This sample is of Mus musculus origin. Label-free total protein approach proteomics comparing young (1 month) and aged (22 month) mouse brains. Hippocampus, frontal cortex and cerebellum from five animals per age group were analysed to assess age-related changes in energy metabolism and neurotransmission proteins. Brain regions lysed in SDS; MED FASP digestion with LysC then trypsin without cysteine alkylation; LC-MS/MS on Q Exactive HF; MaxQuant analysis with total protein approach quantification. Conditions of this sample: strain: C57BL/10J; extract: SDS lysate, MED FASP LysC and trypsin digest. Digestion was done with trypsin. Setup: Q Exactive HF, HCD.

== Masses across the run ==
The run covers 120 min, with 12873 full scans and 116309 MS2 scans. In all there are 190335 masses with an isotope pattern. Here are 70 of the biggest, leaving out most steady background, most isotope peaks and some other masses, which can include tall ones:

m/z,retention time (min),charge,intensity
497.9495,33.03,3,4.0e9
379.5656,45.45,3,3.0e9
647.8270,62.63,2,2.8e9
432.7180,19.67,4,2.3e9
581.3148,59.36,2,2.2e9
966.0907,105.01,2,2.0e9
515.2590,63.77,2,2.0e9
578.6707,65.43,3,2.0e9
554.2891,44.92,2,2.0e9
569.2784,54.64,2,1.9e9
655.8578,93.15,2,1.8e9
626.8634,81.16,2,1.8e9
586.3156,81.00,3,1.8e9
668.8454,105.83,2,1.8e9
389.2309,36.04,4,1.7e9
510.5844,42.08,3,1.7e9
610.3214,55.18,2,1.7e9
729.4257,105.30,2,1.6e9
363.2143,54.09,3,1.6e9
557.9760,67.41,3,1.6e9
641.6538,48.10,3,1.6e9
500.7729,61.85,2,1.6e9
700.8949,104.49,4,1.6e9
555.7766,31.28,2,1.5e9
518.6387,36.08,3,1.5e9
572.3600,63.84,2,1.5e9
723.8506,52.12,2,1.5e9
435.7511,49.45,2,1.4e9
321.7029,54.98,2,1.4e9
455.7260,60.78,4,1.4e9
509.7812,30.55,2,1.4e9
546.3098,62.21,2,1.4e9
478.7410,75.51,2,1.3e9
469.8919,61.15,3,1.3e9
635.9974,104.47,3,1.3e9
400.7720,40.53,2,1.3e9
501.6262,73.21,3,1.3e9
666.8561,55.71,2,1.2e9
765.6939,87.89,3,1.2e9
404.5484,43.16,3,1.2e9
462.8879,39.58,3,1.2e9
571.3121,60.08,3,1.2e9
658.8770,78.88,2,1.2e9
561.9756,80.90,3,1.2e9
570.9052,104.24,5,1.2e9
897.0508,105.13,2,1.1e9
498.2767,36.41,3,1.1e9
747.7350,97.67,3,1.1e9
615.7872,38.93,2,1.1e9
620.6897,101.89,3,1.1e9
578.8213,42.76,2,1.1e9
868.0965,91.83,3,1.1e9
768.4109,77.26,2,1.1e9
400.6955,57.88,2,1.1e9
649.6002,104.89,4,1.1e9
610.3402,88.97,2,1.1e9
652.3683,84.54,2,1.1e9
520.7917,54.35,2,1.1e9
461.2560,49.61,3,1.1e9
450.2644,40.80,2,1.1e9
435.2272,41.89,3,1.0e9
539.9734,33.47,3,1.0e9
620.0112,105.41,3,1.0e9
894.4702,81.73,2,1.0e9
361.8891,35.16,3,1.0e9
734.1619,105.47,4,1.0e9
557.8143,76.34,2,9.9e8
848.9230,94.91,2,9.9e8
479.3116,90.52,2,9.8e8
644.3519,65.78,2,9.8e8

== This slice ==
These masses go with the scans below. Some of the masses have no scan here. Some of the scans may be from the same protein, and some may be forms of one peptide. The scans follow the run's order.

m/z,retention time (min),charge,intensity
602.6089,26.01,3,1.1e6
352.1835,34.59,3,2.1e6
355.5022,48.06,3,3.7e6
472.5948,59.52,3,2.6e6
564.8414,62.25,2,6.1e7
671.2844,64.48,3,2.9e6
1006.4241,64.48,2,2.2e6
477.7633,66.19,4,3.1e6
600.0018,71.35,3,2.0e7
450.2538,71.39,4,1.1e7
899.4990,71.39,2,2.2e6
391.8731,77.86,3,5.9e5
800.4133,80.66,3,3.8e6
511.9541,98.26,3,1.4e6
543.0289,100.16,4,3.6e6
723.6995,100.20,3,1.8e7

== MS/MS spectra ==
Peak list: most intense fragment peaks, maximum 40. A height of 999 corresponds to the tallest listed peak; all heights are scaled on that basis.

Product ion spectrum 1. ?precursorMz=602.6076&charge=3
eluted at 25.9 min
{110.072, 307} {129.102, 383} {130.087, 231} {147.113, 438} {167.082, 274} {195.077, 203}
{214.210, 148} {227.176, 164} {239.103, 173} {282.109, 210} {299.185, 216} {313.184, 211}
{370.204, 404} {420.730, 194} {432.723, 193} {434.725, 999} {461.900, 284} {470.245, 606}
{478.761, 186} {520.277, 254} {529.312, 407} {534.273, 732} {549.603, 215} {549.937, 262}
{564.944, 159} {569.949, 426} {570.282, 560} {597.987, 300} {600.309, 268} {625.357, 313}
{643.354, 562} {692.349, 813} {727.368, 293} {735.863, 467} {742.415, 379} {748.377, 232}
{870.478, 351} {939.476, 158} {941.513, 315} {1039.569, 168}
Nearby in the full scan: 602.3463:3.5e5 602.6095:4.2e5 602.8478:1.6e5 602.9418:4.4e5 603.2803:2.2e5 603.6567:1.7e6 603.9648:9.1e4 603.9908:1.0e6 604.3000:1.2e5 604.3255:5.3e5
Likeliest peptide: no reliable match

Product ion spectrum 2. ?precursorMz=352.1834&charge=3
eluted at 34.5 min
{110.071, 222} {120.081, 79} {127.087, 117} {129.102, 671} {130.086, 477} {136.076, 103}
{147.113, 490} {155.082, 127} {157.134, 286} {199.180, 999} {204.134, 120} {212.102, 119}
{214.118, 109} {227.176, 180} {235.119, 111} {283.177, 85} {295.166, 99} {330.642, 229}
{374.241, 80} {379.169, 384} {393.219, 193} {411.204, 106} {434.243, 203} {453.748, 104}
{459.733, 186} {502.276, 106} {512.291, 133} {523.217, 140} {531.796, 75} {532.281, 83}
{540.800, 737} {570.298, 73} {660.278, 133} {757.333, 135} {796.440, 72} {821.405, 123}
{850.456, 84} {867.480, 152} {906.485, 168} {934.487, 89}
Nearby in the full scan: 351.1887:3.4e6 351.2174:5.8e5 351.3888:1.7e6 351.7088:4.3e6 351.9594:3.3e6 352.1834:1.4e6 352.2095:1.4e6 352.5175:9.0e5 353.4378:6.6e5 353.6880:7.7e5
Likeliest peptide: ALIPHCSEGK (confident)
From: Endonuclease domain-containing 1 protein (Endod1, Q8C522)
Peak annotations: 110.071: imm(H); 129.102: y(1)-H2O; 130.086: y(1)-NH3; 147.113: y(1); 157.134: a(2); 204.134: y(2); 330.642: y(6) 2+; 379.169: y(7) 2+; 523.217: y(5); 660.278: y(6); 757.333: y(7)

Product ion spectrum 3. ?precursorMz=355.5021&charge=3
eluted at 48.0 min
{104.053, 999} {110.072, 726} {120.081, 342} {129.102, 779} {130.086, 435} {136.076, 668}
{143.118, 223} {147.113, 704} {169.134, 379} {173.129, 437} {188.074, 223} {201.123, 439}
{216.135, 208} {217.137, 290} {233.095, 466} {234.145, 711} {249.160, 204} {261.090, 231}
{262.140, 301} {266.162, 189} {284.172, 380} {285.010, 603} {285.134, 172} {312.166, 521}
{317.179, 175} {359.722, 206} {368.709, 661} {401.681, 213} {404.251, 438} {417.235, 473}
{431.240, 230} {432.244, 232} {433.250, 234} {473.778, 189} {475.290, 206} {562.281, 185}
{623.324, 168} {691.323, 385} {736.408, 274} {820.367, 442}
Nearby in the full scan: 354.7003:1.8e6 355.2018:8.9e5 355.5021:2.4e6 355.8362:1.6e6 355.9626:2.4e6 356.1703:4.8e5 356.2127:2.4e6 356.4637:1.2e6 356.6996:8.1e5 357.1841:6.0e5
Likeliest peptide: IMEEMFHK (confident)
From: Voltage-dependent calcium channel subunit alpha-2/delta-3 (Cacna2d3, Q9Z1L5)
Peak annotations: 104.053: imm(M); 110.072: imm(H); 120.081: imm(F); 129.102: y(1)-H2O; 130.086: y(1)-NH3; 147.113: y(1); 217.137: a(2); 266.162: y(2)-H2O; 284.172: y(2); 401.681: y(6)-H2O 2+; 431.240: y(3); 562.281: y(4); 691.323: y(5); 820.367: y(6)
Probable second peptide in the scan: TVHERIPLAGLSK, charge 4, m/z 355.96; its peaks: 201.123: b(2); 234.145: y(2); 404.251: y(4); 475.290: y(5); 623.324: b(5); 736.408: b(6)

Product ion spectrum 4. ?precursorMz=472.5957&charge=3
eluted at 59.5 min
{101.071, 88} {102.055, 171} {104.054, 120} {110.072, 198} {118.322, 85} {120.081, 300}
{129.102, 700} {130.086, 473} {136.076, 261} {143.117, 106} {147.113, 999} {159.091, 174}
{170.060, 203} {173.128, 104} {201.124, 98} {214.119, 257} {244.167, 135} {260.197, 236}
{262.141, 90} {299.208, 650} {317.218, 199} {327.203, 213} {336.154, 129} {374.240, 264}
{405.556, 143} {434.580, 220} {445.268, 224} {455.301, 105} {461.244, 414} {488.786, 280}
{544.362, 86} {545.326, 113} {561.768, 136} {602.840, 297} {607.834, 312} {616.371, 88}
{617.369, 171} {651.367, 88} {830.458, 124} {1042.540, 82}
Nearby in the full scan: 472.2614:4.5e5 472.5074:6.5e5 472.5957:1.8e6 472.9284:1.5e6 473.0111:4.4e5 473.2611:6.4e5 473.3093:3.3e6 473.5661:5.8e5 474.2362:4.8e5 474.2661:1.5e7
Likeliest peptide: NPDLSVRATMAIK (confident)
From: Actin-histidine N-methyltransferase (Setd3, Q91WC0)
Peak annotations: 104.054: imm(M); 129.102: y(1)-H2O; 130.086: y(1)-NH3; 147.113: y(1); 260.197: y(2); 434.580: y(12) 3+; 445.268: y(8) 2+; 488.786: y(9) 2+; 545.326: y(10) 2+; 602.840: y(11) 2+; 651.367: y(12) 2+

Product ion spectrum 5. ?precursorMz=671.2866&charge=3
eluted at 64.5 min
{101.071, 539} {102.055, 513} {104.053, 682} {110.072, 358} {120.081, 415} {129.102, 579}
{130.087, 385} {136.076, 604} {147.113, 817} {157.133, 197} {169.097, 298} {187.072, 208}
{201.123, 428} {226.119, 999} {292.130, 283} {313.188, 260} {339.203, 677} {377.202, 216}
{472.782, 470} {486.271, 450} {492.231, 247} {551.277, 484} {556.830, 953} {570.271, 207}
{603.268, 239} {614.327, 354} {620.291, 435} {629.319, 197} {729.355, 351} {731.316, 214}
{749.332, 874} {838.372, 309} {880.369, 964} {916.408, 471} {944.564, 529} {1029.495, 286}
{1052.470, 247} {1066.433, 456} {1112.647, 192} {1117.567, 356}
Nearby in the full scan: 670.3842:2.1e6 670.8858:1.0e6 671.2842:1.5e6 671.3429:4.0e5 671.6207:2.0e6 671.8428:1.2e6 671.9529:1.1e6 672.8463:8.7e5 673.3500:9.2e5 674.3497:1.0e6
Likeliest peptide: PQLFQDNCGEMEQDTEK (confident)
From: Endonuclease domain-containing 1 protein (Endod1, Q8C522)
Peak annotations: 101.071: imm(Q); 102.055: imm(E); 104.053: imm(M); 120.081: imm(F); 129.102: y(1)-H2O; 130.087: y(1)-NH3; 147.113: y(1); 187.072: internal GE; 226.119: b(2); 339.203: b(3); 377.202: y(3); 486.271: b(4); 492.231: y(4); 603.268: y(5)-NH3; 614.327: b(5); 620.291: y(5); 729.355: b(6); 731.316: y(6)-H2O; 749.332: y(6); 880.369: y(7); 1066.433: y(9)

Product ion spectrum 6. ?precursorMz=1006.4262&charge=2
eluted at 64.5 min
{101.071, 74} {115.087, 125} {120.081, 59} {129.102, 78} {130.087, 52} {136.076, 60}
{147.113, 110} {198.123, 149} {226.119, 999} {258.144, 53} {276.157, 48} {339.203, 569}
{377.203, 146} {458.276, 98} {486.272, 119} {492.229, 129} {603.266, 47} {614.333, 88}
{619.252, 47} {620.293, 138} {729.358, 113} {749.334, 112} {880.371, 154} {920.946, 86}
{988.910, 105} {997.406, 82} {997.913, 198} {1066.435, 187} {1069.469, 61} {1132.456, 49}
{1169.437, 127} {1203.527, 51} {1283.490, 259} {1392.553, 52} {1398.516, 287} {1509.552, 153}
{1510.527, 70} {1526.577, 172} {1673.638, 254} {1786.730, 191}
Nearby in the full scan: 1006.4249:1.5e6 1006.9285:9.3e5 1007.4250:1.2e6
The same neutral mass as scan 5, at another charge and at about the same time. Recurring here: that scan's b(6), y(1), y(3), y(4), y(5), y(6), y(7) and y(9).
Likeliest peptide: PQLFQDNCGEMEQDTEK (confident)
From: Endonuclease domain-containing 1 protein (Endod1, Q8C522)
Peak annotations: 101.071: imm(Q); 120.081: imm(F); 129.102: y(1)-H2O; 130.087: y(1)-NH3; 147.113: y(1); 198.123: a(2); 226.119: b(2); 258.144: y(2)-H2O; 276.157: y(2); 339.203: b(3); 377.203: y(3); 458.276: a(4); 486.272: b(4); 492.229: y(4); 603.266: y(5)-NH3; 614.333: b(5); 620.293: y(5); 729.358: b(6); 749.334: y(6); 880.371: y(7); 997.406: precursor-H2O 2+; 997.913: precursor-NH3 2+; 1066.435: y(9); 1169.437: y(10); 1283.490: y(11); 1392.553: b(12); 1398.516: y(12); 1509.552: y(13)-NH3; 1526.577: y(13); 1673.638: y(14); 1786.730: y(15)

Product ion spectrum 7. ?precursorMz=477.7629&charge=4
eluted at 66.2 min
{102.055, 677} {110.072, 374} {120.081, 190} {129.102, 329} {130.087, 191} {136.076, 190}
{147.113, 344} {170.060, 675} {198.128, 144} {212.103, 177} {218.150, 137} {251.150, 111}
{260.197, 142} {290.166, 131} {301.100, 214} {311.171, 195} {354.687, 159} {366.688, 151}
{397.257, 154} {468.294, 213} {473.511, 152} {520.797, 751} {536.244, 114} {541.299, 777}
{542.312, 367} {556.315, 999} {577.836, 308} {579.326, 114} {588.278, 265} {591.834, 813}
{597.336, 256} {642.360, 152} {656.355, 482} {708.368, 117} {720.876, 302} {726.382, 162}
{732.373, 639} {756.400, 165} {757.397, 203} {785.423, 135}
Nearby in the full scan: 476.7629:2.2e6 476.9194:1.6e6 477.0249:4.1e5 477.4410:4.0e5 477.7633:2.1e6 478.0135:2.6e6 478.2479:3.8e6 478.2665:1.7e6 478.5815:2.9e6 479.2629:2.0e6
Likeliest peptide: SEAVRRLVEAAEEAHLK (confident)
From: Voltage-dependent calcium channel subunit alpha-2/delta-3 (Cacna2d3, Q9Z1L5)
Peak annotations: 102.055: imm(E); 110.072: imm(H); 129.102: y(1)-H2O; 130.087: y(1)-NH3; 147.113: y(1); 251.150: internal HL; 260.197: y(2); 290.166: y(5)-H2O 2+; 354.687: y(6)-H2O 2+; 397.257: y(3); 468.294: y(4); 473.511: precursor-NH3 4+; 520.797: b(9) 2+; 556.315: b(10) 2+; 579.326: y(5)-H2O; 591.834: b(11) 2+; 597.336: y(5); 656.355: b(12) 2+; 708.368: y(6)-H2O; 720.876: b(13) 2+; 726.382: y(6); 756.400: b(14) 2+

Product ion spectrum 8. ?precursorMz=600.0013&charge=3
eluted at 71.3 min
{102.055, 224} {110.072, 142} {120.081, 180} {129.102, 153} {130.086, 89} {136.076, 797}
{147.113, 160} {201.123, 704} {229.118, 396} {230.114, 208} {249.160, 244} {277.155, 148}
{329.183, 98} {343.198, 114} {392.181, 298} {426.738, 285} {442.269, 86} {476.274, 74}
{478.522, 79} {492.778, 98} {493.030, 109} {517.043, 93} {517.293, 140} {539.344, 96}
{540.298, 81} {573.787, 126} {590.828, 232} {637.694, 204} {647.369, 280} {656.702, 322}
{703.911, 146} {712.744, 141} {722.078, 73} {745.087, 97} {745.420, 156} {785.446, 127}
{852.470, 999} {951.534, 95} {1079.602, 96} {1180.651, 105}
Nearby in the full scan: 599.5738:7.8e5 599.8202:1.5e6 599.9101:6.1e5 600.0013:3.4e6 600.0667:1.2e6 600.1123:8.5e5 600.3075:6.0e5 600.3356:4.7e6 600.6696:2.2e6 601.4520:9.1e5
Likeliest peptide: DLYILTGAVPSEHRVK (confident)
From: Endonuclease domain-containing 1 protein (Endod1, Q8C522)
Peak annotations: 102.055: imm(E); 110.072: imm(H); 129.102: y(1)-H2O; 130.086: y(1)-NH3; 136.076: imm(Y); 147.113: y(1); 201.123: a(2); 229.118: b(2); 230.114: internal TGA; 249.160: internal LY-CO; 277.155: internal LY; 329.183: internal TGAV; 343.198: internal LTGA; 392.181: b(3); 426.738: y(7) 2+; 476.274: y(8) 2+; 539.344: y(4); 540.298: y(10) 2+; 590.828: y(11) 2+; 647.369: y(12) 2+; 703.911: y(13) 2+; 785.446: y(14) 2+; 852.470: y(7); 951.534: y(8); 1079.602: y(10); 1180.651: y(11)

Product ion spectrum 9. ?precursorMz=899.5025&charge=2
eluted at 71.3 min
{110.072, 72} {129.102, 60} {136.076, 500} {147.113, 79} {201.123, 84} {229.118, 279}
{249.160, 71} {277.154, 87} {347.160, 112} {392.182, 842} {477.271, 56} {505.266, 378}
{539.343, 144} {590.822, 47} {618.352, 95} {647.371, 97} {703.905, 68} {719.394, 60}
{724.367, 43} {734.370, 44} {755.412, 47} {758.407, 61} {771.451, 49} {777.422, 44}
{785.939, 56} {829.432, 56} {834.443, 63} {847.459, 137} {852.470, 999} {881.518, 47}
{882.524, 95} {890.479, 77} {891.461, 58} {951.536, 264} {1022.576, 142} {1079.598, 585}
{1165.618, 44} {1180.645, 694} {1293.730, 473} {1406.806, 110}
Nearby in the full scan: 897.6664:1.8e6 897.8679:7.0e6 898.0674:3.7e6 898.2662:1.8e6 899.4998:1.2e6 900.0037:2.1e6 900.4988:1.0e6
Same neutral mass as scan 8, in a different charge state and at about the same time. The peaks in common include that scan's y(4), y(7), y(8), y(10), y(11), y(11) 2+, y(12) 2+ and y(13) 2+.
Likeliest peptide: DLYILTGAVPSEHRVK (confident)
From: Endonuclease domain-containing 1 protein (Endod1, Q8C522)
Peak annotations: 110.072: imm(H); 129.102: y(1)-H2O; 136.076: imm(Y); 147.113: y(1); 201.123: a(2); 229.118: b(2); 249.160: internal LY-CO; 277.154: internal LY; 392.182: b(3); 477.271: a(4); 505.266: b(4); 539.343: y(4); 590.822: y(11) 2+; 618.352: b(5); 647.371: y(12) 2+; 703.905: y(13) 2+; 719.394: b(6); 755.412: y(6); 758.407: b(7)-H2O; 847.459: b(8); 852.470: y(7); 951.536: y(8); 1022.576: y(9); 1079.598: y(10); 1180.645: y(11); 1293.730: y(12); 1406.806: y(13)

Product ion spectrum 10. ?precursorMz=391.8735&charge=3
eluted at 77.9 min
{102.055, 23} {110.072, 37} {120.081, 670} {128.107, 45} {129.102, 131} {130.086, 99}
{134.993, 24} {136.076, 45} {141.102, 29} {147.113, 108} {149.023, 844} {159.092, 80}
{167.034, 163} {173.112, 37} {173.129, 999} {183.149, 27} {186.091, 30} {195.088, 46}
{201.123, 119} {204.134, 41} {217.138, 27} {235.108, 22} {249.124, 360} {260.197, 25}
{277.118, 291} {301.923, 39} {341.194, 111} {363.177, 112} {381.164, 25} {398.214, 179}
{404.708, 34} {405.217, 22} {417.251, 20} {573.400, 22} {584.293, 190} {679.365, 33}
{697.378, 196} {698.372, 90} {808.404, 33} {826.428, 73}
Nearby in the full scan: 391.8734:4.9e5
Likeliest peptide: SIFELWGHGK (confident)
From: tRNA (guanine(10)-N(2))-methyltransferase TRMT11 (Trmt11, Q9CWH5)
Peak annotations: 102.055: imm(E); 110.072: imm(H); 120.081: imm(F); 129.102: y(1)-H2O; 130.086: y(1)-NH3; 147.113: y(1); 159.092: imm(W); 173.129: a(2); 195.088: internal GH; 201.123: b(2); 204.134: y(2); 249.124: internal FE-CO; 277.118: internal FE; 341.194: y(3); 398.214: y(4); 404.708: y(7)-H2O 2+; 584.293: y(5); 697.378: y(6); 808.404: y(7)-H2O; 826.428: y(7)

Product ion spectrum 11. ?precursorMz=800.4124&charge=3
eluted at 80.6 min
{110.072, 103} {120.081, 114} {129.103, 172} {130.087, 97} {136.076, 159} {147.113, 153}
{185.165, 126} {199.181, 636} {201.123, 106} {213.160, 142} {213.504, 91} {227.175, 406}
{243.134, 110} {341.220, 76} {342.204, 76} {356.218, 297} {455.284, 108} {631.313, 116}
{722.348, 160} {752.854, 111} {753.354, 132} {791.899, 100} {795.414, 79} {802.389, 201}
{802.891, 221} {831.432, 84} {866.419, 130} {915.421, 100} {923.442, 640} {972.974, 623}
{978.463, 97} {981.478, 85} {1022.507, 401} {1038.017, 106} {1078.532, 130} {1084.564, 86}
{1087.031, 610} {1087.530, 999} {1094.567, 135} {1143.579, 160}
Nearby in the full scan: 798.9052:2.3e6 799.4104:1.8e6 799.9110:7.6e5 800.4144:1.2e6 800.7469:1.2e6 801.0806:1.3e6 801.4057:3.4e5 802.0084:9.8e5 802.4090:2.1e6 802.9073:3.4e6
Likeliest peptide: ILEVVNQVQDEERSLQSQER (fairly confident)
From: Endonuclease domain-containing 1 protein (Endod1, Q8C522)
Peak annotations: 199.181: a(2); 201.123: internal SL; 227.175: b(2); 243.134: internal LE; 342.204: internal LEV; 356.218: b(3); 455.284: b(4); 631.313: y(10) 2+; 752.854: y(12) 2+; 753.354: y(12) 2+ isotope; 802.389: y(13) 2+; 802.891: y(13) 2+ isotope; 866.419: y(14) 2+; 923.442: y(15) 2+; 972.974: y(16) 2+; 1022.507: y(17) 2+; 1087.031: y(18) 2+; 1087.530: y(18) 2+ isotope; 1143.579: y(19) 2+

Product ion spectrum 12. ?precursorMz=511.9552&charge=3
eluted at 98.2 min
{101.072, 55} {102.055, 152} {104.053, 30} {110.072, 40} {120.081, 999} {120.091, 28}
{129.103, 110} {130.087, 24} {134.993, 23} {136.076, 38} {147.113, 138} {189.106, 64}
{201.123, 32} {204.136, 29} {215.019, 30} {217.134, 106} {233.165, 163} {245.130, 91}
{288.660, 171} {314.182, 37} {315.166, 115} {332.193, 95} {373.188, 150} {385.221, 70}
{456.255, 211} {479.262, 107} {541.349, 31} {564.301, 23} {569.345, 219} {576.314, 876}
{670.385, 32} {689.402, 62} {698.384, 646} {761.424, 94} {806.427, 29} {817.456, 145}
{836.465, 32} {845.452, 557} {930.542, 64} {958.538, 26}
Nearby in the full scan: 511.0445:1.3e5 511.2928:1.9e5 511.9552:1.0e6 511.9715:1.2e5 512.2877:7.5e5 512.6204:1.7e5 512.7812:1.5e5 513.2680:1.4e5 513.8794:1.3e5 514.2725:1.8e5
Likeliest peptide: RIDALEFLPFQGK (confident)
From: tRNA (guanine(10)-N(2))-methyltransferase TRMT11 (Trmt11, Q9CWH5)
Peak annotations: 101.072: imm(Q); 102.055: imm(E); 120.081: imm(F); 129.103: y(1)-H2O; 130.087: y(1)-NH3; 147.113: y(1); 204.136: y(2); 217.134: internal PF-CO; 245.130: internal PF; 288.660: y(5) 2+; 314.182: y(3)-H2O; 315.166: y(3)-NH3; 332.193: y(3); 373.188: internal PFQ; 385.221: b(3); 456.255: b(4); 479.262: y(4); 541.349: a(5); 569.345: b(5); 576.314: y(5); 670.385: a(6); 689.402: y(6); 698.384: b(6); 817.456: a(7); 836.465: y(7); 845.452: b(7); 930.542: a(8); 958.538: b(8)

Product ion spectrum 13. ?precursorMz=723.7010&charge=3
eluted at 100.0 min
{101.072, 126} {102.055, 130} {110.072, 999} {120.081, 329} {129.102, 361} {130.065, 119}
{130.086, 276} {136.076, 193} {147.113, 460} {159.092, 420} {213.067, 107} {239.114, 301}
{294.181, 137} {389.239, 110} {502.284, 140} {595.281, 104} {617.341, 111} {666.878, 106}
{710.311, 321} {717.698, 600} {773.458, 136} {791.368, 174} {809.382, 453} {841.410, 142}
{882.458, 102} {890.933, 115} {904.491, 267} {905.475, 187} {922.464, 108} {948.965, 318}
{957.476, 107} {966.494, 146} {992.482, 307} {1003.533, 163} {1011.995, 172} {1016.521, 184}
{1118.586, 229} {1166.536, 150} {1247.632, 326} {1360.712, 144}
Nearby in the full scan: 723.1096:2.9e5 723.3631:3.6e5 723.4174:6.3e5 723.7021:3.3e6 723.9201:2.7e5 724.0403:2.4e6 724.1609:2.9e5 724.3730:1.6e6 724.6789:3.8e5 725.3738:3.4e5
Likeliest peptide: HTQDIDVIEDVMLRDLEK (confident)
From: Endonuclease domain-containing 1 protein (Endod1, Q8C522)
Peak annotations: 101.072: imm(Q); 102.055: imm(E); 110.072: imm(H); 129.102: y(1)-H2O; 130.086: y(1)-NH3; 147.113: y(1); 239.114: b(2); 389.239: y(3); 502.284: y(8) 2+; 595.281: b(5); 710.311: b(6); 717.698: precursor-H2O 3+; 773.458: y(6); 791.368: b(7)-H2O; 809.382: b(7); 890.933: b(15) 2+; 904.491: y(7); 922.464: b(8); 957.476: y(16)-NH3 2+; 1011.995: b(17) 2+; 1016.521: y(17) 2+; 1118.586: y(9); 1166.536: b(10); 1247.632: y(10); 1360.712: y(11)

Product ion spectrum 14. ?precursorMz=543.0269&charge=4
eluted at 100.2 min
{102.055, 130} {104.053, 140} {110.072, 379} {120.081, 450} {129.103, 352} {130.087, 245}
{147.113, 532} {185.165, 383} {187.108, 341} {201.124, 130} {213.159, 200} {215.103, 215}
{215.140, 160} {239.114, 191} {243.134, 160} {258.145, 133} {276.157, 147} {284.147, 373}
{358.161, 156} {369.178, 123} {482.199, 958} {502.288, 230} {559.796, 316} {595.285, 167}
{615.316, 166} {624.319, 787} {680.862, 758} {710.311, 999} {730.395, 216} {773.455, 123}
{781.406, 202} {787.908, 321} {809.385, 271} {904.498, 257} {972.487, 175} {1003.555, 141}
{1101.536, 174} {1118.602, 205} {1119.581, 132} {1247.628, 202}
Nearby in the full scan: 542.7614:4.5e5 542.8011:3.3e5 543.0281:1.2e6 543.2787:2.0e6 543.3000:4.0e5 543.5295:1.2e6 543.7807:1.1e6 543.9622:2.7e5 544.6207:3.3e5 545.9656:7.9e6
The same neutral mass as scan 13, at another charge and at about the same time. Recurring here: scan 13's b(6), b(7), y(1), y(6), y(7), y(8) 2+, y(9) and y(10).
Likeliest peptide: HTQDIDVIEDVMLRDLEK (confident)
From: Endonuclease domain-containing 1 protein (Endod1, Q8C522)
Peak annotations: 102.055: imm(E); 104.053: imm(M); 110.072: imm(H); 129.103: y(1)-H2O; 130.087: y(1)-NH3; 147.113: y(1); 185.165: internal VI-CO; 187.108: internal DV-CO; 213.159: internal VI; 215.103: internal DV; 215.140: internal IE-CO; 239.114: b(2); 243.134: internal IE; 258.145: y(2)-H2O; 276.157: y(2); 358.161: internal IED; 482.199: b(4); 502.288: y(8) 2+; 559.796: y(9) 2+; 595.285: b(5); 615.316: y(10)-H2O 2+; 624.319: y(10) 2+; 680.862: y(11) 2+; 710.311: b(6); 730.395: y(12) 2+; 773.455: y(6); 787.908: y(13) 2+; 809.385: b(7); 904.498: y(7); 1003.555: y(8); 1118.602: y(9); 1247.628: y(10)

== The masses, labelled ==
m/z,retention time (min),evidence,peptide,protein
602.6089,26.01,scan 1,unassigned,-
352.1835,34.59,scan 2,ALIPHCSEGK,Endod1
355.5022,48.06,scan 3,IMEEMFHK,Cacna2d3
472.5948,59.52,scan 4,NPDLSVRATMAIK,Setd3
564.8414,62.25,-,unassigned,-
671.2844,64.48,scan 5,PQLFQDNCGEMEQDTEK,Endod1
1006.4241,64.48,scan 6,PQLFQDNCGEMEQDTEK,Endod1
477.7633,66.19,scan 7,SEAVRRLVEAAEEAHLK,Cacna2d3
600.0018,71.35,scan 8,DLYILTGAVPSEHRVK,Endod1
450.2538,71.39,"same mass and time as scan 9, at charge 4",DLYILTGAVPSEHRVK,Endod1
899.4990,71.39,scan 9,DLYILTGAVPSEHRVK,Endod1
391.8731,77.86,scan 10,SIFELWGHGK,Trmt11
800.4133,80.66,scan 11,ILEVVNQVQDEERSLQSQER,Endod1
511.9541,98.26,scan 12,RIDALEFLPFQGK,Trmt11
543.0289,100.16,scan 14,HTQDIDVIEDVMLRDLEK,Endod1
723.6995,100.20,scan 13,HTQDIDVIEDVMLRDLEK,Endod1

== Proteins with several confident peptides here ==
- Scans 2, 5, 6, 8, 9, 11, 13 and 14: 5 peptides of Endonuclease domain-containing 1 protein (Endod1, Q8C522). These scans cover residues 185-210, 239-256, 262-278 and 282-301 of its 501 residues.
- Scans 3 and 7: 2 peptides of Voltage-dependent calcium channel subunit alpha-2/delta-3 (Cacna2d3, Q9Z1L5). These scans cover residues 94-101 and 103-119 of its 1091 residues.
- Scans 10 and 12: 2 peptides of tRNA (guanine(10)-N(2))-methyltransferase TRMT11 (Trmt11, Q9CWH5). These scans cover residues 72-81 and 127-139 of its 460 residues.